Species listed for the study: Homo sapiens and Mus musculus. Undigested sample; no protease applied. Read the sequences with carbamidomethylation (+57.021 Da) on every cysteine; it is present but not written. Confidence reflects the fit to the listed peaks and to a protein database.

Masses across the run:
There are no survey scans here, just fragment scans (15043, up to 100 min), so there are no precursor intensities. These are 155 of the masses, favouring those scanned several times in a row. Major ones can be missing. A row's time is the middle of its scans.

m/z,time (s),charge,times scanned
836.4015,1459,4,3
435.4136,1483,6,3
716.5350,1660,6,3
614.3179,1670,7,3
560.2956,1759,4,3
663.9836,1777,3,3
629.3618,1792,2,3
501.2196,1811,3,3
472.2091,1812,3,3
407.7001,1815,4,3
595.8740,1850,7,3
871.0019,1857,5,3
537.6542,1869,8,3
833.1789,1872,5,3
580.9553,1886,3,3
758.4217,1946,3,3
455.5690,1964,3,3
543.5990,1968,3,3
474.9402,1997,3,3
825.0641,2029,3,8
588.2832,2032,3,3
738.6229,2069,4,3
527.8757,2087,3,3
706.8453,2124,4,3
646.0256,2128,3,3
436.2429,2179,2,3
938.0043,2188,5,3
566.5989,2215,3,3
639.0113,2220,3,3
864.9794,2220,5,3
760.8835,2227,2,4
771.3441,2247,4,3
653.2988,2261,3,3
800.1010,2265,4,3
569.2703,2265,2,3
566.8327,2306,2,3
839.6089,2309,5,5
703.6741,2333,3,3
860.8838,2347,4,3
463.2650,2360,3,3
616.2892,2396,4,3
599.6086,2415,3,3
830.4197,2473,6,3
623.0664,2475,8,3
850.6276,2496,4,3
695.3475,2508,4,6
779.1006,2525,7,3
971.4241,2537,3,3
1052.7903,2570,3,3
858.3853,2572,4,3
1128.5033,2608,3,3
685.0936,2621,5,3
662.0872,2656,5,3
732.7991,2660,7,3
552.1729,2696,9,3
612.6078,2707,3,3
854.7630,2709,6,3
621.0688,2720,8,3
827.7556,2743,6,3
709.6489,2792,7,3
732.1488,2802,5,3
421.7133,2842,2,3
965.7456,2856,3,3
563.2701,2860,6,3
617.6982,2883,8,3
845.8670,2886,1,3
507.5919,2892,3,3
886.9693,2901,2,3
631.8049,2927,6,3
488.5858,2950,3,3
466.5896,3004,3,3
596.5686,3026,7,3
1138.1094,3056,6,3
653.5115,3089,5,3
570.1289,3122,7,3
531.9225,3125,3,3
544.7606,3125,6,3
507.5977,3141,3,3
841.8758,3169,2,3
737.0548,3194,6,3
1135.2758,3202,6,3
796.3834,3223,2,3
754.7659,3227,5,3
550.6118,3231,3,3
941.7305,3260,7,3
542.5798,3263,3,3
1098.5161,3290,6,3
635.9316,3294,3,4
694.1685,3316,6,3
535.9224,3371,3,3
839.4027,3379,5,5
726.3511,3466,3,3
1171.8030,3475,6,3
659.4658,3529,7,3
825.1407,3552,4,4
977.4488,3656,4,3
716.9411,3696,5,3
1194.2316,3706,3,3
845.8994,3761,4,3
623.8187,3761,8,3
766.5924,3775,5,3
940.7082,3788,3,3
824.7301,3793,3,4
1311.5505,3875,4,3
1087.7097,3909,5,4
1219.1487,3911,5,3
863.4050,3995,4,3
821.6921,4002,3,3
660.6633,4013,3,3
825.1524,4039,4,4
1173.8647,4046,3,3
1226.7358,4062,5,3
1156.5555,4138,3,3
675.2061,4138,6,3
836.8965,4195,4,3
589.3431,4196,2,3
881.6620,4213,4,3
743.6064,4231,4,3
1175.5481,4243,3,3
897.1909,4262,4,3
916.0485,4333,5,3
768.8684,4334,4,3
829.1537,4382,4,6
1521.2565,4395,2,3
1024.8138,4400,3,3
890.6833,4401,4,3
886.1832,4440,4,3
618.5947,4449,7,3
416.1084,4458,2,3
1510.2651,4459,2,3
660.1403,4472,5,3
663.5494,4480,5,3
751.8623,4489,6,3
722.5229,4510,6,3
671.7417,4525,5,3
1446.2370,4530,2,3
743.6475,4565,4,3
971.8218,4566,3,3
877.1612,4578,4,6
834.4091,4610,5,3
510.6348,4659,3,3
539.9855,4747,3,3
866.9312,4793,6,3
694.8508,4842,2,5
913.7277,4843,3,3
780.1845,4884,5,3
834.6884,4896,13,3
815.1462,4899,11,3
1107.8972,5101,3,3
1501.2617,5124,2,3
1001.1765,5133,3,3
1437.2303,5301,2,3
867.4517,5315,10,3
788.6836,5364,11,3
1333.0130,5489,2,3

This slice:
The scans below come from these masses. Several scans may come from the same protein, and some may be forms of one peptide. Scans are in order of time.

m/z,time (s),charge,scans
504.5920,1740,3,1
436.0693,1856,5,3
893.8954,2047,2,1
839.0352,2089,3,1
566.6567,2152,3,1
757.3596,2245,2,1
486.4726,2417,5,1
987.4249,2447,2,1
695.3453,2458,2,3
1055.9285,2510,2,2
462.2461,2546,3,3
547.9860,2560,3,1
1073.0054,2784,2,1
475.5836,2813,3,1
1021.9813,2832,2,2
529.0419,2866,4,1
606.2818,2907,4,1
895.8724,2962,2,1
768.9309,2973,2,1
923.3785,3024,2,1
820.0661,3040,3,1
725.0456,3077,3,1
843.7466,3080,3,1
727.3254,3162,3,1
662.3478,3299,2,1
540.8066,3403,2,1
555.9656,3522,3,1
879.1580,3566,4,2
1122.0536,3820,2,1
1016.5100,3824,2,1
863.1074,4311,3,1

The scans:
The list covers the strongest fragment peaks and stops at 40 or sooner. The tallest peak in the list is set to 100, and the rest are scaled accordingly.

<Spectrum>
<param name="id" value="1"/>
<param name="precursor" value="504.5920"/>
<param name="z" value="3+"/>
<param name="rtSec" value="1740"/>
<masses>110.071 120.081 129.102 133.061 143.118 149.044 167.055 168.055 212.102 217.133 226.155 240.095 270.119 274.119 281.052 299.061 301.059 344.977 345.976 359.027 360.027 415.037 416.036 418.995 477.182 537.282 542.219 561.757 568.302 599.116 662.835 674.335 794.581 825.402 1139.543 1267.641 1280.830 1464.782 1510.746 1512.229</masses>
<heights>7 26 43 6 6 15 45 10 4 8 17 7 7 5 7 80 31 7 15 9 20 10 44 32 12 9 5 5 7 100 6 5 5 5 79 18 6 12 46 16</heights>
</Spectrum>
Proposed peptide: FPKPGGSQDKSLHN
Conf.: very likely
From: Secretogranin-3 (SCG3, Q8WXD2, Homo sapiens)
Assignments:
* 110.071 = imm H
* 120.081 = imm F
* 133.061 = y1+
* 212.102 = int PGG
* 217.133 = a2+
* 270.119 = y2+
* 542.219 = int PGGSQD
* 561.757 = y11-NH3++
* 674.335 = y13-NH3++
* 1139.543 = y11+
* 1267.641 = y12+

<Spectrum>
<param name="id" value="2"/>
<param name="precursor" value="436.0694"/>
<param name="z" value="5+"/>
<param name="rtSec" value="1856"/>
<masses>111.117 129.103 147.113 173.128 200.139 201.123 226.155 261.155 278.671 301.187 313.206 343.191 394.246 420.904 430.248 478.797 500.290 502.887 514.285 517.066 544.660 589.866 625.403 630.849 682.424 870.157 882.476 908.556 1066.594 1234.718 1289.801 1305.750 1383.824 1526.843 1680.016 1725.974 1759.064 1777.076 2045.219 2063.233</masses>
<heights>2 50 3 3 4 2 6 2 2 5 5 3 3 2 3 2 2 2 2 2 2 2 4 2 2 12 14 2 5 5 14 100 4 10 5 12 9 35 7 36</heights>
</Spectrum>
Proposed peptide: LSAKPPAKVEAKPKKAAAKDK
Conf.: very likely
From: Non-histone chromosomal protein HMG-14 (HMGN1, P05114, Homo sapiens)
Assignments:
* 129.103 = y1-H2O+
* 147.113 = y1+
* 173.128 = a2+
* 201.123 = b2+
* 394.246 = int AKPP
* 478.797 = y9++
* 1383.824 = y13+
* 1680.016 = y16+
* 1759.064 = y17-H2O+
* 1777.076 = y17+
* 2045.219 = y20-H2O+
* 2063.233 = y20+

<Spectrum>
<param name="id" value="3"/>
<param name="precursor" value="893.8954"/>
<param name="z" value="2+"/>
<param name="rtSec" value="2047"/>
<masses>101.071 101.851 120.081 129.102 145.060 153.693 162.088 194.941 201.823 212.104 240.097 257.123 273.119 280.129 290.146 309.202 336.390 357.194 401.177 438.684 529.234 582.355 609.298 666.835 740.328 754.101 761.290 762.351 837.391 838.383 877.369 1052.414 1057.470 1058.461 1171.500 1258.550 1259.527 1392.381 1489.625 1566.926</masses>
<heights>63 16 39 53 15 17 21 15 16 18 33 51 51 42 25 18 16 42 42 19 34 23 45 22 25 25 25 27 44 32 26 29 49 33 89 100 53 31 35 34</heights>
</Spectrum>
Proposed peptide: SGQQQSNYGPMKGGSFGG
Conf.: near certain
From: Heterogeneous nuclear ribonucleoprotein A3 (HNRNPA3, P51991, Homo sapiens)
Assignments:
* 101.071 = imm Q
* 120.081 = imm F
* 145.060 = b2+
* 257.123 = int QQ
* 273.119 = b3+
* 280.129 = y3+
* 357.194 = int PMK
* 401.177 = b4+
* 529.234 = b5+
* 609.298 = y7+
* 837.391 = y9+
* 1057.470 = y11+
* 1258.550 = y13+

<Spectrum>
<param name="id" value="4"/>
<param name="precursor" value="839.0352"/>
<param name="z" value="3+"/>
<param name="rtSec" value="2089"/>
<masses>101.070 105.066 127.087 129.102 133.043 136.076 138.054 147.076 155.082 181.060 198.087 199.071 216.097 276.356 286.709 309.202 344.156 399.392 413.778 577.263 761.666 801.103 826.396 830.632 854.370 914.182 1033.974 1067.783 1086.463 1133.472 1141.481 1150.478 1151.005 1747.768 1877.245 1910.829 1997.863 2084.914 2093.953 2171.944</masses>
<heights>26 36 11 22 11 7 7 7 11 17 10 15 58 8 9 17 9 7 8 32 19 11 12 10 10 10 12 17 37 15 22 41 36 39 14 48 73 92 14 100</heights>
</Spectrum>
Proposed peptide: SQQSSSYGQQSSFRQDHPSSMGV
Conf.: very likely
From: RNA-binding protein EWS (EWSR1, Q01844, Homo sapiens)
Assignments:
* 101.070 = imm Q
* 136.076 = imm Y
* 198.087 = b2-H2O+
* 199.071 = b2-NH3+
* 216.097 = b2+
* 344.156 = b3+
* 577.263 = y6+
* 1086.463 = y20++
* 1141.481 = y21-H2O++
* 1150.478 = b11-H2O+
* 1747.768 = y16+
* 1910.829 = y17+
* 1997.863 = y18+
* 2084.914 = y19+
* 2171.944 = y20+

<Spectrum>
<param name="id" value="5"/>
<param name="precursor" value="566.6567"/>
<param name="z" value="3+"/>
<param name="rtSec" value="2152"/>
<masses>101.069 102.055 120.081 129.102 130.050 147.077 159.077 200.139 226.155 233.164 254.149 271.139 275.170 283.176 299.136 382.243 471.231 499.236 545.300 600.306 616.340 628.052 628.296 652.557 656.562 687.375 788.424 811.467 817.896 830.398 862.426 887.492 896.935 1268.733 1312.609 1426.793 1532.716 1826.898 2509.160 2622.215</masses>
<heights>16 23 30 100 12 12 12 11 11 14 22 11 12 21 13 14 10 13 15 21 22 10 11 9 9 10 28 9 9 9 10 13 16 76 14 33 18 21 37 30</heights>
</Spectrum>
Proposed peptide: GTISAPGKVVTAAAQAKQ
Conf.: near certain
From: Treacle protein (TCOF1, Q13428, Homo sapiens)
Assignments:
* 101.069 = imm Q
* 130.050 = y1-NH3+
* 147.077 = y1+
* 159.077 = b2+
* 254.149 = b3-H2O+
* 271.139 = int AAQ
* 275.170 = y2+
* 283.176 = int PGK
* 382.243 = int PGKV
* 545.300 = y5+
* 616.340 = y6+
* 687.375 = y7+
* 788.424 = y8+
* 811.467 = b9+
* 887.492 = y9+
* 1268.733 = y13+
* 1426.793 = y15+

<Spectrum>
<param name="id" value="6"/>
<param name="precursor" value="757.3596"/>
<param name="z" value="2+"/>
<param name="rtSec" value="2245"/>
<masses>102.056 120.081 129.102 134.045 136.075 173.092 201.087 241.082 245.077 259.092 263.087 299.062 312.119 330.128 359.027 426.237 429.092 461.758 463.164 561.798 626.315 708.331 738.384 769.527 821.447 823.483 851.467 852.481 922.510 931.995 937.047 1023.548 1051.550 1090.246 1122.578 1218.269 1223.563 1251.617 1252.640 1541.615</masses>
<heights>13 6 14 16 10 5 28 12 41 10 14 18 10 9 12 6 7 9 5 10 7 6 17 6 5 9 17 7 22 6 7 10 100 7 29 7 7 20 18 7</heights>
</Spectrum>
Proposed peptide: RPLNEQIAEAEED
Conf.: near certain
From: Secretogranin-3 (SCG3, Q8WXD2, Homo sapiens)
Assignments:
* 102.056 = imm E
* 134.045 = y1+
* 173.092 = int AE-CO
* 201.087 = int AE
* 241.082 = int EE-H2O
* 245.077 = y2-H2O+
* 259.092 = int EE
* 263.087 = y2+
* 312.119 = int EAE-H2O
* 330.128 = int EAE
* 426.237 = b7++
* 461.758 = b8++
* 463.164 = y4+
* 561.798 = b10++
* 626.315 = b11++
* 738.384 = b6+
* 851.467 = b7+
* 922.510 = b8+
* 1023.548 = a9+
* 1051.550 = b9+
* 1122.578 = b10+
* 1251.617 = b11+

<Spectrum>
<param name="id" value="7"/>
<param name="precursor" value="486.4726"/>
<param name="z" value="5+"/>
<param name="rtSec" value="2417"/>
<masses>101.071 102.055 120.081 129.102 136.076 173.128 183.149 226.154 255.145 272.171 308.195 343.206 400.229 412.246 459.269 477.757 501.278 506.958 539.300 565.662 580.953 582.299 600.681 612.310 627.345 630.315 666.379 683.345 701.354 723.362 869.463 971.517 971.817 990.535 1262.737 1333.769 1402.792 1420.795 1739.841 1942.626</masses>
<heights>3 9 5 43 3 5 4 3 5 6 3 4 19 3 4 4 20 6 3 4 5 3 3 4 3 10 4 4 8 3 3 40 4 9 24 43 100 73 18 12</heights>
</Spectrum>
Proposed peptide: ARPVKEPRGLSAASPPLAETGAPR
Conf.: very likely
From: ProSAAS (PCSK1N, Q9UHG2, Homo sapiens)
Assignments:
* 102.055 = imm E
* 255.145 = y2-NH3+
* 272.171 = y2+
* 308.195 = int PPL
* 343.206 = y3+
* 400.229 = y4+
* 459.269 = b8-NH3++
* 501.278 = y5+
* 612.310 = y6-H2O+
* 630.315 = y6+
* 683.345 = y7-H2O+
* 701.354 = y7+
* 990.535 = y10-H2O+
* 1262.737 = b12+
* 1333.769 = b13+
* 1402.792 = b14-H2O+
* 1420.795 = b14+

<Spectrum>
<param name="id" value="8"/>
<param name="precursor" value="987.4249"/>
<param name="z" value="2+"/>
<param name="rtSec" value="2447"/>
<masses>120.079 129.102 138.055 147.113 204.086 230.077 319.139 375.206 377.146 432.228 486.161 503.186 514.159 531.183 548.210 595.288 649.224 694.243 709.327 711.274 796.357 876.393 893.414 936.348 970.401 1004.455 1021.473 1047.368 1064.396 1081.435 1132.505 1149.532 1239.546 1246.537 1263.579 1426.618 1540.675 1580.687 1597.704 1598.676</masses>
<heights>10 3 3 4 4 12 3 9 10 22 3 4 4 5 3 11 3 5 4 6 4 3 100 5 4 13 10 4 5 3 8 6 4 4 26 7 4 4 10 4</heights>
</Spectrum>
Proposed peptide: NDFGNYNQQPSNYGPMK
Conf.: near certain
From: Heterogeneous nuclear ribonucleoproteins A2/B1 (HNRNPA2B1, P22626, Homo sapiens)
Assignments:
* 120.079 = imm F
* 129.102 = y1-H2O+
* 147.113 = y1+
* 230.077 = b2+
* 319.139 = int FGN
* 375.206 = y3+
* 377.146 = b3+
* 432.228 = y4+
* 531.183 = b5-NH3+
* 548.210 = b5+
* 595.288 = y5+
* 694.243 = b6-NH3+
* 709.327 = y6+
* 711.274 = b6+
* 796.357 = y7+
* 876.393 = y8-NH3+
* 893.414 = y8+
* 936.348 = b8-NH3+
* 1004.455 = y9-NH3+
* 1021.473 = y9+
* 1064.396 = b9-NH3+
* 1081.435 = b9+
* 1132.505 = y10-NH3+
* 1149.532 = y10+
* 1246.537 = y11-NH3+
* 1263.579 = y11+
* 1426.618 = y12+
* 1540.675 = y13+
* 1580.687 = y14-NH3+
* 1597.704 = y14+

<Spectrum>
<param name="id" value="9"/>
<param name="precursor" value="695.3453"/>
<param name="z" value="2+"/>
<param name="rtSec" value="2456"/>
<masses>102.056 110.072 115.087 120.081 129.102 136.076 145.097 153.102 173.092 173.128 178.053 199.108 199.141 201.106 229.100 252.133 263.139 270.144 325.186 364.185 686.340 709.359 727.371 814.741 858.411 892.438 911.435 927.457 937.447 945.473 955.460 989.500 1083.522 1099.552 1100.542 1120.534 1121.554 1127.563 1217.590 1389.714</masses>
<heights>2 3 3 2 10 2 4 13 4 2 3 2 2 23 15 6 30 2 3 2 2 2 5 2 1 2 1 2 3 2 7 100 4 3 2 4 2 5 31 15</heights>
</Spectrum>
Proposed peptide: ATPMPSRPSTTPF
Conf.: near certain
From: Microtubule-associated protein 4 (MAP4, P27816, Homo sapiens)
Assignments:
* 120.081 = imm F
* 145.097 = a2+
* 173.092 = b2+
* 199.108 = int TP
* 201.106 = int PM-CO
* 229.100 = int PM
* 252.133 = b3-H2O+
* 263.139 = y2+
* 270.144 = b3+
* 364.185 = y3+
* 686.340 = parent-H2O++
* 892.438 = y8+
* 989.500 = y9+
* 1099.552 = a11+
* 1120.534 = y10+
* 1127.563 = b11+
* 1217.590 = y11+

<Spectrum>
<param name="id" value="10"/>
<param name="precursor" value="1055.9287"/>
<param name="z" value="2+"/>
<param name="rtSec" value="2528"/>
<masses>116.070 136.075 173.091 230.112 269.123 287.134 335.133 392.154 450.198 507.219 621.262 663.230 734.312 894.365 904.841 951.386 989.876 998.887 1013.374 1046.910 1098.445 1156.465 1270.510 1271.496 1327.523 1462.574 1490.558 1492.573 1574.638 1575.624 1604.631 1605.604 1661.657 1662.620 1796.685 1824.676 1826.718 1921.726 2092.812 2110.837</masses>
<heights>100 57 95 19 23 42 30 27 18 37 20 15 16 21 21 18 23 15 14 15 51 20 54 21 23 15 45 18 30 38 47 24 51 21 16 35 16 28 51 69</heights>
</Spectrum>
Proposed peptide: GGSDGYGSGRGFGDGYNGYGGGP
Conf.: near certain
From: Heterogeneous nuclear ribonucleoproteins A2/B1 (HNRNPA2B1, P22626, Homo sapiens)
Assignments:
* 116.070 = y1+
* 136.075 = imm Y
* 173.091 = y2+
* 230.112 = y3+
* 269.123 = y4-H2O+
* 287.134 = y4+
* 335.133 = int GYN
* 392.154 = int GYNG
* 450.198 = y5+
* 507.219 = y6+
* 621.262 = y7+
* 663.230 = b8-H2O+
* 894.365 = b10+
* 951.386 = b11+
* 989.876 = b22-NH3++
* 1046.910 = parent-H2O++
* 1098.445 = b12+
* 1270.510 = b14+
* 1327.523 = b15+
* 1574.638 = y17+
* 1604.631 = b17+
* 1661.657 = b18+
* 1921.726 = b21-NH3+
* 2110.837 = parent+

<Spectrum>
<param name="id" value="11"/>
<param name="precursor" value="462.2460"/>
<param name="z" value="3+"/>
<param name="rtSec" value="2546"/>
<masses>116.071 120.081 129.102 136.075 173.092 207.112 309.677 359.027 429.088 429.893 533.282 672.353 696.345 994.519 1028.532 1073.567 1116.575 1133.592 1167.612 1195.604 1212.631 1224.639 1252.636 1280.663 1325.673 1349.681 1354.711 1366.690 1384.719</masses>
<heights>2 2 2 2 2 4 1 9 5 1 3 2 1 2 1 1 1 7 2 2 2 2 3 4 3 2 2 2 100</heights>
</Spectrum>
Proposed peptide: SFRARAYGFRGP
Conf.: near certain
From: Chromogranin-A (CHGA, P10645, Homo sapiens)
Assignments:
* 116.071 = y1+
* 120.081 = imm F
* 136.075 = imm Y
* 173.092 = y2+
* 207.112 = a2+
* 309.677 = b5++
* 533.282 = y5+
* 672.353 = b6-NH3+
* 696.345 = y6+
* 994.519 = y9+
* 1133.592 = y10-NH3+
* 1195.604 = b10-NH3+
* 1212.631 = b10+
* 1252.636 = b11-NH3+
* 1280.663 = y11-NH3+
* 1384.719 = parent+

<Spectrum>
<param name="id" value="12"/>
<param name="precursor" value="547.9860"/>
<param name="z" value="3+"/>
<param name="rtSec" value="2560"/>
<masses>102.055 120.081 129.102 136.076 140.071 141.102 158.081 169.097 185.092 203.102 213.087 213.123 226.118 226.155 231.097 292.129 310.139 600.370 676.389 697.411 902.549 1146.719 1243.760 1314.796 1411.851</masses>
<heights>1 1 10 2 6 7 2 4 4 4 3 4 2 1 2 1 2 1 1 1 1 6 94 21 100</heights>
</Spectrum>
Proposed peptide: ETPAPQVPARRLLPP
Conf.: very likely
From: ProSAAS (PCSK1N, Q9UHG2, Homo sapiens)
Assignments:
* 102.055 = a1+
* 141.102 = int PA-CO
* 169.097 = int PA
* 203.102 = a2+
* 213.087 = b2-H2O+
* 213.123 = y2+
* 226.118 = int PQ
* 231.097 = b2+
* 310.139 = b3-H2O+
* 902.549 = y8-NH3+
* 1243.760 = y11+
* 1314.796 = y12+
* 1411.851 = y13+

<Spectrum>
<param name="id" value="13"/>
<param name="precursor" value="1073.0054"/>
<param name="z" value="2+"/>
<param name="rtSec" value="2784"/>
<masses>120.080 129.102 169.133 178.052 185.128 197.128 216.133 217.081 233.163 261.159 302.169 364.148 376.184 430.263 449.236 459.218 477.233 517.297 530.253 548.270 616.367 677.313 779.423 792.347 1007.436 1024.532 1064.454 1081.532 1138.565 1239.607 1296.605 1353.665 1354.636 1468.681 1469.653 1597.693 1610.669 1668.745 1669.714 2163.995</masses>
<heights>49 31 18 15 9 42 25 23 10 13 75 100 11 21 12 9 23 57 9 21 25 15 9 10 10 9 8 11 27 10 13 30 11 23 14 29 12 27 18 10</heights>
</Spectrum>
Proposed peptide: TDFLAEDGGTGGGSTYVSKPVS
Conf.: near certain
From: Eukaryotic translation initiation factor 4B (EIF4B, P23588, Homo sapiens)
Assignments:
* 120.080 = imm F
* 169.133 = int PV-CO
* 185.128 = int LA
* 197.128 = int PV
* 216.133 = int SK
* 217.081 = b2+
* 233.163 = int FL-CO
* 261.159 = int FL
* 302.169 = y3+
* 364.148 = b3+
* 376.184 = int DFL
* 430.263 = y4+
* 449.236 = a4+
* 459.218 = b4-H2O+
* 477.233 = b4+
* 517.297 = y5+
* 530.253 = b5-H2O+
* 548.270 = b5+
* 616.367 = y6+
* 677.313 = b6+
* 779.423 = y7+
* 792.347 = b7+
* 1007.436 = b10+
* 1024.532 = y10+
* 1064.454 = b11+
* 1081.532 = y11+
* 1138.565 = y12+
* 1239.607 = y13+
* 1353.665 = y15+
* 1468.681 = y16+
* 1610.669 = b17-H2O+
* 1668.745 = y18+

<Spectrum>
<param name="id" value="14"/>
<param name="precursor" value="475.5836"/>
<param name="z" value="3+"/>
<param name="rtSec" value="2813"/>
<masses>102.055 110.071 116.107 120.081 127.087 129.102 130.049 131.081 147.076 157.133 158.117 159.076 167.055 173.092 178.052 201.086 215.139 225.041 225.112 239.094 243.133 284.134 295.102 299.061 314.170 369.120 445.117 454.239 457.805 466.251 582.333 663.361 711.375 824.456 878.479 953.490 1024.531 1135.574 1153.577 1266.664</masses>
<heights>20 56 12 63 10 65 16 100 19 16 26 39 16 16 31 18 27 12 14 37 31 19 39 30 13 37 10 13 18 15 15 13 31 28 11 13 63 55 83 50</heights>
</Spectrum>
Proposed peptide: SAIEAELEKVAHQ
Conf.: near certain
From: Chromogranin-A (CHGA, P10645, Homo sapiens)
Assignments:
* 102.055 = imm E
* 110.071 = imm H
* 130.049 = y1-NH3+
* 131.081 = a2+
* 147.076 = y1+
* 159.076 = b2+
* 173.092 = int EA-CO
* 201.086 = int EA
* 215.139 = int IE-CO
* 243.133 = int IE
* 284.134 = y2+
* 314.170 = int AIE
* 454.239 = y4+
* 582.333 = y5+
* 711.375 = y6+
* 824.456 = y7+
* 953.490 = y8+
* 1024.531 = y9+
* 1135.574 = y10-H2O+
* 1153.577 = y10+
* 1266.664 = y11+

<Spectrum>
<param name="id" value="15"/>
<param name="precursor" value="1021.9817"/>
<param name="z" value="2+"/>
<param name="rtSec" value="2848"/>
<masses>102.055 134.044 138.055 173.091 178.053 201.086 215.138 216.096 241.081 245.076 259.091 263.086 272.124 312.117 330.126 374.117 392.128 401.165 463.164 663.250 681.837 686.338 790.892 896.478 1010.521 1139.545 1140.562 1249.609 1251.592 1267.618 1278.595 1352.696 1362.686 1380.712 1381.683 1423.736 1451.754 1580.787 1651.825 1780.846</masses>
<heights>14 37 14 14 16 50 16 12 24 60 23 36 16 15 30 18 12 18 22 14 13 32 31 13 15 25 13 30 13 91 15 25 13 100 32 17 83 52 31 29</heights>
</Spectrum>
Relative to scan 6, the neutral mass is about 529.24 Da heavier. Shared peaks include scan 6's y1+, y2+ and y4+. Shifted by that mass: scan 6's b6+ to 1267.618 (b11+ here), b7+ to 1380.712 (b12+ here), b8+ to 1451.754 (b13+ here), b9+ to 1580.787 (b14+ here), b10+ to 1651.825 (b15+ here).
Proposed peptide: ELSAERPLNEQIAEAEED
Conf.: near certain
From: Secretogranin-3 (SCG3, Q8WXD2, Homo sapiens)
Assignments:
* 102.055 = a1+
* 134.044 = y1+
* 173.091 = int AE-CO
* 201.086 = int AE
* 215.138 = a2+
* 241.081 = int EE-H2O
* 245.076 = y2-H2O+
* 259.091 = int EE
* 263.086 = y2+
* 272.124 = int AEA
* 312.117 = int EAE-H2O
* 330.126 = int EAE
* 374.117 = y3-H2O+
* 392.128 = y3+
* 401.165 = int AEAE
* 463.164 = y4+
* 663.250 = y6+
* 686.338 = b6+
* 790.892 = b14++
* 896.478 = b8+
* 1010.521 = b9+
* 1139.545 = b10+
* 1249.609 = b11-H2O+
* 1267.618 = b11+
* 1362.686 = b12-H2O+
* 1380.712 = b12+
* 1451.754 = b13+
* 1580.787 = b14+
* 1651.825 = b15+
* 1780.846 = b16+

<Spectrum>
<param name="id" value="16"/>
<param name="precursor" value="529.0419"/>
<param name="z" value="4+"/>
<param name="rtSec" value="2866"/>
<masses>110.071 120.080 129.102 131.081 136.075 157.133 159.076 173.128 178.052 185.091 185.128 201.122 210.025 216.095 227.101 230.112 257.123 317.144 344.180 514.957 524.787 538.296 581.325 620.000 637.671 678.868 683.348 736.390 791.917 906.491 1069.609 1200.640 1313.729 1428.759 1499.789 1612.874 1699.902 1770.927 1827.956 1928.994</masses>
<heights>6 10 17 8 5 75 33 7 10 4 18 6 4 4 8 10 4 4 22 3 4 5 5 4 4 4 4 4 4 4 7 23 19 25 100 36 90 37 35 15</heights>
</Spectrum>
Proposed peptide: AITGASLADIMAKRNQKPEV
Conf.: near certain
From: Large ribosomal subunit protein eL24 (RPL24, P83731, Homo sapiens)
Assignments:
* 131.081 = int TG-CO
* 157.133 = a2+
* 159.076 = int TG
* 173.128 = int SL-CO
* 185.128 = b2+
* 201.122 = int SL
* 216.095 = int GAS
* 227.101 = int PE
* 230.112 = int TGA
* 317.144 = int TGAS
* 344.180 = y3+
* 524.787 = parent-NH3++++
* 538.296 = y14+++
* 1069.609 = y9+
* 1200.640 = y10+
* 1313.729 = y11+
* 1428.759 = y12+
* 1499.789 = y13+
* 1612.874 = y14+
* 1699.902 = y15+
* 1770.927 = y16+
* 1827.956 = y17+
* 1928.994 = y18+

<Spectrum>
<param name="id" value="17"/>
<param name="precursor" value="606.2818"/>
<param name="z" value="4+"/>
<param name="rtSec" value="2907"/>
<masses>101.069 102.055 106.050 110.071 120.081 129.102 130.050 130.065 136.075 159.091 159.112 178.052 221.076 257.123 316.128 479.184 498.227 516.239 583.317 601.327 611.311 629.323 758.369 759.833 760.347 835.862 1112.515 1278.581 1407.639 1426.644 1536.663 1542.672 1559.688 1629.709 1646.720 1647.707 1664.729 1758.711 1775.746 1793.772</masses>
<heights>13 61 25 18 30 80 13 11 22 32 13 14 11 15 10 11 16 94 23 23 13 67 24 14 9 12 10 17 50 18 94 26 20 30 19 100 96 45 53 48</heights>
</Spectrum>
Proposed peptide: GGKSGELEQEEERLSKEWEDS
Conf.: very likely
From: Chromogranin-A (CHGA, P10645, Homo sapiens)
Assignments:
* 101.069 = imm Q
* 102.055 = imm E
* 106.050 = y1+
* 159.091 = imm W
* 221.076 = y2+
* 316.128 = int EW
* 498.227 = b6-H2O+
* 516.239 = b6+
* 601.327 = a7+
* 611.311 = b7-H2O+
* 629.323 = b7+
* 758.369 = b8+
* 759.833 = y12-H2O++
* 1278.581 = y10+
* 1407.639 = y11+
* 1536.663 = y12+
* 1646.720 = y13-H2O+
* 1647.707 = y13-NH3+
* 1664.729 = y13+
* 1775.746 = y14-H2O+
* 1793.772 = y14+

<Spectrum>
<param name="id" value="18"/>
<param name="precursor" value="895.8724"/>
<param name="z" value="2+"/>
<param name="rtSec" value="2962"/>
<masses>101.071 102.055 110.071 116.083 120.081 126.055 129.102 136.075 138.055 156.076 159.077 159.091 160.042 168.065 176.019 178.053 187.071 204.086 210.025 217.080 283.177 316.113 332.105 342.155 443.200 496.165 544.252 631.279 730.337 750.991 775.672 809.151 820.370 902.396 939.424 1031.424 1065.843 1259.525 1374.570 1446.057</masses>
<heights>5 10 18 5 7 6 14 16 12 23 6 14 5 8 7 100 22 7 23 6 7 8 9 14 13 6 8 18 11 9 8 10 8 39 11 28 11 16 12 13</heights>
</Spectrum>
Proposed peptide: ADETDDLEGDVSTTWH
Conf.: near certain
From: Eukaryotic translation initiation factor 4B (EIF4B, P23588, Homo sapiens)
Assignments:
* 102.055 = imm E
* 110.071 = imm H
* 156.076 = y1+
* 159.077 = a2+
* 159.091 = imm W
* 187.071 = b2+
* 217.080 = int TD
* 316.113 = b3+
* 332.105 = int TDD
* 342.155 = y2+
* 443.200 = y3+
* 544.252 = y4+
* 631.279 = y5+
* 730.337 = y6+
* 902.396 = y8+
* 1031.424 = y9+
* 1374.570 = y12+

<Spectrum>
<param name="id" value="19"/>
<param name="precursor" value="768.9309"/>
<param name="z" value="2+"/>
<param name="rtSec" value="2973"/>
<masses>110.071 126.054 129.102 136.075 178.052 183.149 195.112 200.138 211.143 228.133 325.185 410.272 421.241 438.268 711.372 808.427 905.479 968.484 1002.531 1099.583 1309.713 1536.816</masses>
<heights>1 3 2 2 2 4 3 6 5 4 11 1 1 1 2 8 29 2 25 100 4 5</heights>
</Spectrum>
Proposed peptide: NLPLPPPPPPRGGDL
Conf.: near certain
From: Heterogeneous nuclear ribonucleoprotein K (HNRNPK, P61978, Homo sapiens)
Assignments:
* 183.149 = int LP-CO
* 195.112 = int PP
* 200.138 = a2+
* 211.143 = int LP
* 228.133 = b2+
* 325.185 = b3+
* 410.272 = a4+
* 421.241 = b4-NH3+
* 438.268 = b4+
* 711.372 = y7+
* 808.427 = y8+
* 905.479 = y9+
* 1002.531 = y10+
* 1099.583 = y11+
* 1309.713 = y13+

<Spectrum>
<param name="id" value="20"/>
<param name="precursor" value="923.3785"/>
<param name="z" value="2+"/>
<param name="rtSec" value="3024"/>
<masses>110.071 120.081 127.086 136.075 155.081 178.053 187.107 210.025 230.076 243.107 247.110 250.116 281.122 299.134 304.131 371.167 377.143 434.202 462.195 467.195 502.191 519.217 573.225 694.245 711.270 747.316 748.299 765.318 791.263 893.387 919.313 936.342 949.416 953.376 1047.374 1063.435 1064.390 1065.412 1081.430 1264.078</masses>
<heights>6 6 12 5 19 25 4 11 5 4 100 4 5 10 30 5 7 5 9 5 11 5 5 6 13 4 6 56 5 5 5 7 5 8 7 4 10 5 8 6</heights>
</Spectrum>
Relative to scan 8, this peptide measures about 128.09 Da lighter. Shared peaks include scan 8's b2+, b3+, b6+ and b9+. Shifted by that mass: scan 8's y3+ to 247.110 (y2+ here), y4+ to 304.131 (y3+ here), y5+ to 467.195 (y4+ here), y8+ to 765.318 (y7+ here), y9+ to 893.387 (y8+ here).
Proposed peptide: NDFGNYNQQPSNYGPM
Conf.: near certain
From: Heterogeneous nuclear ribonucleoproteins A2/B1 (HNRNPA2B1, P22626, Homo sapiens)
Assignments:
* 120.081 = imm F
* 127.086 = int GP-CO
* 136.075 = imm Y
* 155.081 = int GP
* 230.076 = b2+
* 243.107 = int NQ
* 247.110 = y2+
* 281.122 = int PSN-H2O
* 299.134 = int PSN
* 304.131 = y3+
* 371.167 = int NQQ
* 377.143 = b3+
* 462.195 = int PSNY
* 467.195 = y4+
* 519.217 = int PSNYG
* 694.245 = b6-NH3+
* 711.270 = b6+
* 747.316 = y7-H2O+
* 748.299 = y7-NH3+
* 765.318 = y7+
* 893.387 = y8+
* 936.342 = b8-NH3+
* 953.376 = b8+
* 1064.390 = b9-NH3+
* 1081.430 = b9+

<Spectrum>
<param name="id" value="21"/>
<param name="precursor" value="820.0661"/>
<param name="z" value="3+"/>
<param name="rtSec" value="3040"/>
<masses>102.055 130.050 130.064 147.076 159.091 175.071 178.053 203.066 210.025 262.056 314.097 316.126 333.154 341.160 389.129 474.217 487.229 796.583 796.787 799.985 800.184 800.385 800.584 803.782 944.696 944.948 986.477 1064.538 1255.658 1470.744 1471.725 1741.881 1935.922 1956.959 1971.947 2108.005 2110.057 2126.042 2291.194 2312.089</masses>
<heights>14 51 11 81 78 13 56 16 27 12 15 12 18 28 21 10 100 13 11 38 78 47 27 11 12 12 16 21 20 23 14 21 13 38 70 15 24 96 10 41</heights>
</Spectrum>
Proposed peptide: DSEGLSQGLVDREKGLSAEPGWQ
Conf.: very likely
From: Chromogranin-A (CHGA, P10645, Homo sapiens)
Assignments:
* 102.055 = imm E
* 130.050 = y1-NH3+
* 147.076 = y1+
* 159.091 = imm W
* 175.071 = a2+
* 203.066 = b2+
* 314.097 = b3-H2O+
* 316.126 = y2-NH3+
* 333.154 = y2+
* 341.160 = int PGW
* 389.129 = b4+
* 487.229 = y4+
* 986.477 = b10+
* 1741.881 = y16+
* 1956.959 = y18+
* 1971.947 = b19+
* 2108.005 = b21-H2O+
* 2110.057 = y20-NH3+
* 2126.042 = b21+
* 2312.089 = b22+

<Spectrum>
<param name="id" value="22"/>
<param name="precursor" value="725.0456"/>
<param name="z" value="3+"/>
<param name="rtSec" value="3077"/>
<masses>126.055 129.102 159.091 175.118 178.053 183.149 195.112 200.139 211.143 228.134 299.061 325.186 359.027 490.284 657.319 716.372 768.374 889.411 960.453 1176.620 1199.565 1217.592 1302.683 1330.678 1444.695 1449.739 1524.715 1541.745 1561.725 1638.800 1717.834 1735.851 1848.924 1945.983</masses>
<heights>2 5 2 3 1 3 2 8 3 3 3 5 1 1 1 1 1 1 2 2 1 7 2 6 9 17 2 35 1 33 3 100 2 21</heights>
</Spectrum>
Compared with scan 19, the neutral mass is about 636.27 Da heavier. Recurring here: scan 19's b2+ and b3+. Shifted by that mass: that scan's y8+ to 1444.695 (y13+ here), y9+ to 1541.745 (y14+ here), y10+ to 1638.800 (y15+ here), y11+ to 1735.851 (y16+ here), y13+ to 1945.983 (y18+ here).
Proposed peptide: NLPLPPPPPPRGGDLMAYDR
Conf.: very likely
From: Heterogeneous nuclear ribonucleoprotein K (HNRNPK, P61978, Homo sapiens)
Assignments:
* 175.118 = y1+
* 183.149 = int LP-CO
* 195.112 = int PP
* 200.139 = a2+
* 211.143 = int LP
* 228.134 = b2+
* 325.186 = b3+
* 768.374 = y6+
* 1444.695 = y13+
* 1524.715 = y14-NH3+
* 1541.745 = y14+
* 1638.800 = y15+
* 1717.834 = y16-H2O+
* 1735.851 = y16+
* 1848.924 = y17+
* 1945.983 = y18+

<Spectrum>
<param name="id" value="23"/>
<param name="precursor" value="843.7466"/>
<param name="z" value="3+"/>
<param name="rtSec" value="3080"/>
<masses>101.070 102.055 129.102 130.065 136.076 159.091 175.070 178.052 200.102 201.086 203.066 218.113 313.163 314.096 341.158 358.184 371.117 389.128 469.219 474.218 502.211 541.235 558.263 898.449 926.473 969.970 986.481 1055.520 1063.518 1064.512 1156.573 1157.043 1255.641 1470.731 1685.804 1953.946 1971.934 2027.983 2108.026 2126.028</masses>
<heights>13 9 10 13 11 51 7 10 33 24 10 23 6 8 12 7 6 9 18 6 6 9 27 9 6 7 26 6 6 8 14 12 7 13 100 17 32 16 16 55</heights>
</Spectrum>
Relative to scan 21, this peptide measures about 71.04 Da heavier. The peaks in common include scan 21's b2+, b4+, b10+, b19+ and b21+. Moved by the same mass: that scan's y1+ to 218.113 (y2+ here), y4+ to 558.263 (y5+ here), y18+ to 2027.983 (y19+ here).
Proposed peptide: DSEGLSQGLVDREKGLSAEPGWQA
Conf.: very likely
From: Chromogranin-A (CHGA, P10645, Homo sapiens)
Assignments:
* 101.070 = imm Q
* 102.055 = imm E
* 159.091 = imm W
* 175.070 = a2+
* 200.102 = y2-H2O+
* 201.086 = y2-NH3+
* 203.066 = b2+
* 218.113 = y2+
* 314.096 = b3-H2O+
* 341.158 = int PGW
* 371.117 = b4-H2O+
* 389.128 = b4+
* 469.219 = int PGWQ
* 474.218 = a5+
* 502.211 = b5+
* 541.235 = y5-NH3+
* 558.263 = y5+
* 898.449 = y17-NH3++
* 986.481 = b10+
* 1063.518 = b21++
* 1953.946 = b19-H2O+
* 1971.934 = b19+
* 2027.983 = y19+
* 2108.026 = b21-H2O+
* 2126.028 = b21+

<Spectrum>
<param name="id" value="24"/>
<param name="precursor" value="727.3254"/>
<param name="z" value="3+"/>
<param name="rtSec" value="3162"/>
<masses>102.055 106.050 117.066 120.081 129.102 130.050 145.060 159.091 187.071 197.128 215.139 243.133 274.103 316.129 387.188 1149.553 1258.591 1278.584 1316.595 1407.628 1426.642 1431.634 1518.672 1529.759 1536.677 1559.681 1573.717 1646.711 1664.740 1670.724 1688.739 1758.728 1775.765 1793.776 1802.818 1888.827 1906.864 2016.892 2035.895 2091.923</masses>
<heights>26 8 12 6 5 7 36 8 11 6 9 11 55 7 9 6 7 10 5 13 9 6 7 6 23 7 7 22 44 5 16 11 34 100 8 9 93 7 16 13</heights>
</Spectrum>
Compared with scan 17, the neutral mass is about 242.14 Da lighter. The peaks in common include that scan's y1+, y10+, y11+, y12+, y13+ and y14+. Moved by the same mass: scan 17's b6+ to 274.103 (b3+ here), b7+ to 387.188 (b4+ here).
Proposed peptide: SGELEQEEERLSKEWEDS
Conf.: near certain
From: Chromogranin-A (CHGA, P10645, Homo sapiens)
Assignments:
* 102.055 = imm E
* 106.050 = y1+
* 117.066 = a2+
* 145.060 = b2+
* 159.091 = imm W
* 187.071 = int GE
* 215.139 = int EL-CO
* 243.133 = int EL
* 274.103 = b3+
* 316.129 = int EW
* 387.188 = b4+
* 1149.553 = y9+
* 1278.584 = y10+
* 1407.628 = y11+
* 1518.672 = y12-H2O+
* 1536.677 = y12+
* 1646.711 = y13-H2O+
* 1664.740 = y13+
* 1775.765 = y14-H2O+
* 1793.776 = y14+
* 1888.827 = y15-H2O+
* 1906.864 = y15+
* 2035.895 = y16+

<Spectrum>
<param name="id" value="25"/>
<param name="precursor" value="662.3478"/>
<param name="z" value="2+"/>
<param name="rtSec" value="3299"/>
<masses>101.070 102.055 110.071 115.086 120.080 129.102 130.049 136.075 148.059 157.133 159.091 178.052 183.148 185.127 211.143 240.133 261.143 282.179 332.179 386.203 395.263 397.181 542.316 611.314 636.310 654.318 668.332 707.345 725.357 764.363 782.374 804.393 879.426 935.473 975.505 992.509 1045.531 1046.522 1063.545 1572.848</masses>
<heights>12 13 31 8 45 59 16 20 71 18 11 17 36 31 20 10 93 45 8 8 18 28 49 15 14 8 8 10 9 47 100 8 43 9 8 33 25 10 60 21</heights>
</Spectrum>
Proposed peptide: GGGPGAGSLQPLALE
Conf.: near certain
From: Insulin (INS, P01308, Homo sapiens)
Assignments:
* 101.070 = imm Q
* 102.055 = imm E
* 130.049 = y1-H2O+
* 148.059 = y1+
* 157.133 = int LA-CO
* 183.148 = int PL-CO
* 185.127 = int LA
* 211.143 = int PL
* 261.143 = y2+
* 282.179 = int PLA
* 332.179 = y3+
* 386.203 = int GSLQ
* 395.263 = int PLAL
* 397.181 = b6+
* 542.316 = y5+
* 636.310 = b9-H2O+
* 654.318 = b9+
* 764.363 = b10-H2O+
* 782.374 = b10+
* 879.426 = b11+
* 992.509 = b12+
* 1045.531 = b13-H2O+
* 1046.522 = b13-NH3+
* 1063.545 = b13+

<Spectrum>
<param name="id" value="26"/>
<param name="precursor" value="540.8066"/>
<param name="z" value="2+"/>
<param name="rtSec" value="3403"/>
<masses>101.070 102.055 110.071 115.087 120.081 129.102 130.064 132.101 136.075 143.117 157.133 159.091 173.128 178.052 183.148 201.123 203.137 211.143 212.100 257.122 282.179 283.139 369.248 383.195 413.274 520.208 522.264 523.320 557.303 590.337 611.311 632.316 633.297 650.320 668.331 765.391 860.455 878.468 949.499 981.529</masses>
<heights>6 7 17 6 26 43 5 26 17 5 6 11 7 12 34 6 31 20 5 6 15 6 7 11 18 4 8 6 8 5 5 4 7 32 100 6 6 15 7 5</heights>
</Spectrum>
Proposed peptide: GPGAGSLQPLAL
Conf.: near certain
From: Insulin (INS, P01308, Homo sapiens)
Assignments:
* 101.070 = imm Q
* 132.101 = y1+
* 173.128 = int SL-CO
* 183.148 = int PL-CO
* 201.123 = int SL
* 203.137 = y2+
* 211.143 = int PL
* 212.100 = b3+
* 282.179 = int PLA
* 283.139 = b4+
* 413.274 = y4+
* 522.264 = b7-H2O+
* 650.320 = b8-H2O+
* 668.331 = b8+
* 765.391 = b9+
* 860.455 = b10-H2O+
* 878.468 = b10+
* 949.499 = b11+

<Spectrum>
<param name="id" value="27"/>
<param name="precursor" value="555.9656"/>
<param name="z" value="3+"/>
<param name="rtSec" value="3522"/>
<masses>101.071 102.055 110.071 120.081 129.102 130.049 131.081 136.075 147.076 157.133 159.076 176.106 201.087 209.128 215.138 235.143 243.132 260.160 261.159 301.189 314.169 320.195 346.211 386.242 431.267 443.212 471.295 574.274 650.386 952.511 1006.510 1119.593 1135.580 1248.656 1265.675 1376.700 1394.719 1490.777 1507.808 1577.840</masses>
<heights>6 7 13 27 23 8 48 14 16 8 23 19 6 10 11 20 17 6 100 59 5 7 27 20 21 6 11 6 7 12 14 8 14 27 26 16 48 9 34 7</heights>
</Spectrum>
Relative to scan 14, this peptide measures about 241.15 Da heavier. Shared peaks include that scan's b2+ and y1+. Moved by the same mass: that scan's y6+ to 952.511 (y8+ here), y9+ to 1265.675 (y11+ here), y10+ to 1394.719 (y12+ here), y11+ to 1507.808 (y13+ here).
Proposed peptide: SAIEAELEKVAHQLQ
Conf.: very likely
From: Chromogranin-A (CHGA, P10645, Homo sapiens)
Assignments:
* 101.071 = imm Q
* 102.055 = imm E
* 110.071 = imm H
* 130.049 = y1-NH3+
* 131.081 = a2+
* 147.076 = y1+
* 159.076 = b2+
* 243.132 = y2-NH3+
* 260.160 = y2+
* 314.169 = int AIE
* 443.212 = int IEAE
* 952.511 = y8+
* 1248.656 = y11-NH3+
* 1265.675 = y11+
* 1376.700 = y12-H2O+
* 1394.719 = y12+
* 1490.777 = y13-NH3+
* 1507.808 = y13+

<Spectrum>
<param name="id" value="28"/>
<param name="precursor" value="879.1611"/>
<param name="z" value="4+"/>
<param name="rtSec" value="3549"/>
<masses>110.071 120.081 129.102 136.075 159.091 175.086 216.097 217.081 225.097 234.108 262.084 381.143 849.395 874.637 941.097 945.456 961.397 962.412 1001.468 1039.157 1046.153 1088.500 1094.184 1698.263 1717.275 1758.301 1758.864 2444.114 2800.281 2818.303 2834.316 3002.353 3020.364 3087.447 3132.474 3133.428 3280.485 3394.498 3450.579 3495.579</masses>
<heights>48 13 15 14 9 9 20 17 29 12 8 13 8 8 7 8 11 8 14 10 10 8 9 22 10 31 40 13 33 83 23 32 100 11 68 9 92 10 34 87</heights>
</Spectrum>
Proposed peptide: not identified

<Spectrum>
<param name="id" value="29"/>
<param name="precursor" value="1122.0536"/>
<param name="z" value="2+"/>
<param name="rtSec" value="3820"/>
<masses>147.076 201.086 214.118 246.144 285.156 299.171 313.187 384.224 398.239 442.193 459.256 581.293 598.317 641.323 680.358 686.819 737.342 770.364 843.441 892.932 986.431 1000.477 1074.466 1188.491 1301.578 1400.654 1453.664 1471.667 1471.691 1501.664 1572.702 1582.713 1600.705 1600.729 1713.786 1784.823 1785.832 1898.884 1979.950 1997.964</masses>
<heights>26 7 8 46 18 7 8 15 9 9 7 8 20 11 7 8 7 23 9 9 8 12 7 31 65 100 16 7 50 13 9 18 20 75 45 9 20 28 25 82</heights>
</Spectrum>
Proposed peptide: NPTEKAESESDLVAEIANVVQ
Conf.: near certain
From: Peptidyl-glycine alpha-amidating monooxygenase (PAM, P19021, Homo sapiens)
Assignments:
* 147.076 = y1+
* 201.086 = int AE
* 214.118 = int NV
* 246.144 = y2+
* 285.156 = a3+
* 299.171 = int IAN
* 313.187 = int NVV
* 384.224 = int ANVV
* 398.239 = int IANV
* 442.193 = b4+
* 459.256 = y4+
* 641.323 = b6+
* 770.364 = b7+
* 843.441 = y8+
* 892.932 = b17++
* 986.431 = b9+
* 1188.491 = b11+
* 1301.578 = b12+
* 1400.654 = b13+
* 1453.664 = b14-H2O+
* 1471.691 = b14+
* 1582.713 = b15-H2O+
* 1600.729 = b15+
* 1713.786 = b16+
* 1784.823 = b17+
* 1898.884 = b18+
* 1979.950 = b19-H2O+
* 1997.964 = b19+

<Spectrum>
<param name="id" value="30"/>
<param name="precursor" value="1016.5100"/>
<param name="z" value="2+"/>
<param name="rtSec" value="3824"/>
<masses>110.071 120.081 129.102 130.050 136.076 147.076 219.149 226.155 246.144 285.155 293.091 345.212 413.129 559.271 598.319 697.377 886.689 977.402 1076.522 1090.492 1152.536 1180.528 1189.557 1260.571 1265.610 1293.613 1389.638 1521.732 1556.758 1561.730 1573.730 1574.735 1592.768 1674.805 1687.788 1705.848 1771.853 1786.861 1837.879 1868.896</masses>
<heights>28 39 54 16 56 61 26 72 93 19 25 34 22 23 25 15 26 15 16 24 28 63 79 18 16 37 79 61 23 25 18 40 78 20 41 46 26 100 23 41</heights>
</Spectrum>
Against scan 29, this peptide measures about 211.09 Da lighter. Recurring here: that scan's y1+ and y2+. Moved by the same mass: scan 29's b7+ to 559.271 (b5+ here), b11+ to 977.402 (b9+ here), b12+ to 1090.492 (b10+ here), b13+ to 1189.557 (b11+ here), b15+ to 1389.638 (b13+ here).
Proposed peptide: TEKAESESDLVAEIANVVQ
Conf.: near certain
From: Peptidyl-glycine alpha-amidating monooxygenase (PAM, P19021, Homo sapiens)
Assignments:
* 130.050 = y1-NH3+
* 147.076 = y1+
* 246.144 = y2+
* 285.155 = int ANV
* 345.212 = y3+
* 559.271 = b5+
* 977.402 = b9+
* 1090.492 = b10+
* 1189.557 = b11+
* 1389.638 = b13+
* 1687.788 = b16+
* 1786.861 = b17+
* 1868.896 = b18-NH3+

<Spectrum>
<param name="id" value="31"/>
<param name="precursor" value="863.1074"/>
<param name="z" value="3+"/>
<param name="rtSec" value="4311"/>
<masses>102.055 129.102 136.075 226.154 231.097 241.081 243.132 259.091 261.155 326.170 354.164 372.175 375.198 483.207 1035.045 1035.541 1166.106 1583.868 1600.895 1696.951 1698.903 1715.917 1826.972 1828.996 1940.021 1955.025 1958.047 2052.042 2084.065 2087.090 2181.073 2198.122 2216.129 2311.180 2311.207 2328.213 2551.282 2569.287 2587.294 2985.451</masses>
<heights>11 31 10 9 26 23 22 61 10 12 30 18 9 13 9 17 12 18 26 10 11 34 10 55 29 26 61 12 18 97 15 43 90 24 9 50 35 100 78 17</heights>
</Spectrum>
Proposed peptide: EELEEELDEAVERSLKSILNKN
Conf.: very likely
From: Neuroendocrine convertase 2 (PCSK2, P16519, Homo sapiens)
Assignments:
* 102.055 = a1+
* 231.097 = a2+
* 241.081 = b2-H2O+
* 243.132 = int EL
* 259.091 = b2+
* 261.155 = y2+
* 354.164 = b3-H2O+
* 372.175 = b3+
* 375.198 = y3+
* 483.207 = b4-H2O+
* 1035.045 = y18-H2O++
* 1035.541 = y18-NH3++
* 1583.868 = y14-NH3+
* 1600.895 = y14+
* 1698.903 = y15-NH3+
* 1715.917 = y15+
* 1828.996 = y16+
* 1940.021 = y17-H2O+
* 1958.047 = y17+
* 2087.090 = y18+
* 2198.122 = y19-H2O+
* 2216.129 = y19+
* 2311.207 = y20-H2O+
* 2587.294 = parent+

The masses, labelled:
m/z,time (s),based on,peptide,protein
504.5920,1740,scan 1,FPKPGGSQDKSLHN,SCG3
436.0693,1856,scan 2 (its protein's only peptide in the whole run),LSAKPPAKVEAKPKKAAAKDK,HMGN1 (rests on one peptide)
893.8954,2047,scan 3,SGQQQSNYGPMKGGSFGG,HNRNPA3
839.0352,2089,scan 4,SQQSSSYGQQSSFRQDHPSSMGV,EWSR1
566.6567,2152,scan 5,GTISAPGKVVTAAAQAKQ,TCOF1
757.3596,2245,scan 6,RPLNEQIAEAEED,SCG3
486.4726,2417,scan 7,ARPVKEPRGLSAASPPLAETGAPR,PCSK1N
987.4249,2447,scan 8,NDFGNYNQQPSNYGPMK,HNRNPA2B1
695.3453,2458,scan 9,ATPMPSRPSTTPF,MAP4
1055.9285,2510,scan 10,GGSDGYGSGRGFGDGYNGYGGGP,HNRNPA2B1
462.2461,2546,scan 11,SFRARAYGFRGP,CHGA
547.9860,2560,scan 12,ETPAPQVPARRLLPP,PCSK1N
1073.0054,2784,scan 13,TDFLAEDGGTGGGSTYVSKPVS,EIF4B
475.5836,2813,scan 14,SAIEAELEKVAHQ,CHGA
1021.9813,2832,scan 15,ELSAERPLNEQIAEAEED,SCG3
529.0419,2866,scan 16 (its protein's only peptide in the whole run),AITGASLADIMAKRNQKPEV,RPL24 (rests on one peptide)
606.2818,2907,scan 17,GGKSGELEQEEERLSKEWEDS,CHGA
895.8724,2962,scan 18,ADETDDLEGDVSTTWH,EIF4B
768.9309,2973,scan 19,NLPLPPPPPPRGGDL,HNRNPK
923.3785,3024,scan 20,NDFGNYNQQPSNYGPM,HNRNPA2B1
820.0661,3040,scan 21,DSEGLSQGLVDREKGLSAEPGWQ,CHGA
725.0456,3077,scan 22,NLPLPPPPPPRGGDLMAYDR,HNRNPK
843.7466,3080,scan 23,DSEGLSQGLVDREKGLSAEPGWQA,CHGA
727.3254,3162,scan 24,SGELEQEEERLSKEWEDS,CHGA
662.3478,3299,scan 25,GGGPGAGSLQPLALE,INS
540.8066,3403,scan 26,GPGAGSLQPLAL,INS
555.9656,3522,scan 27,SAIEAELEKVAHQLQ,CHGA
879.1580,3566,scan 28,unassigned,-
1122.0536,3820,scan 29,NPTEKAESESDLVAEIANVVQ,PAM
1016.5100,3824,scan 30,TEKAESESDLVAEIANVVQ,PAM
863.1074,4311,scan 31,EELEEELDEAVERSLKSILNKN,PCSK2

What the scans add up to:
- Scans 1, 6 and 15: 3 peptides of Secretogranin-3 (SCG3, Q8WXD2, Homo sapiens). These scans cover residues 20-33 and 35-52 of its 468 residues.
- Scans 7 and 12: 2 peptides of ProSAAS (PCSK1N, Q9UHG2, Homo sapiens). These scans cover residues 34-57 and 246-260 of its 260 residues.
- Scans 8, 10 and 20: 3 peptides of Heterogeneous nuclear ribonucleoproteins A2/B1 (HNRNPA2B1, P22626, Homo sapiens). These scans cover residues 229-251 and 301-317 of its 353 residues.
- Scans 11, 14, 17, 21, 23, 24 and 27: 7 peptides of Chromogranin-A (CHGA, P10645, Homo sapiens). These scans cover residues 202-225, 319-339, 375-386 and 438-452 of its 457 residues.
- Scans 13 and 18: 2 peptides of Eukaryotic translation initiation factor 4B (EIF4B, P23588, Homo sapiens). These scans cover residues 18-39 and 41-56 of its 611 residues.
- Scans 19 and 22: 2 peptides of Heterogeneous nuclear ribonucleoprotein K (HNRNPK, P61978, Homo sapiens). These scans cover residues 306-325 of its 463 residues.
- Scans 25 and 26: 2 peptides of Insulin (INS, P01308, Homo sapiens). These scans cover residues 69-83 of its 110 residues.
- Scans 29 and 30: 2 peptides of Peptidyl-glycine alpha-amidating monooxygenase (PAM, P19021, Homo sapiens). These scans cover residues 411-431 of its 973 residues.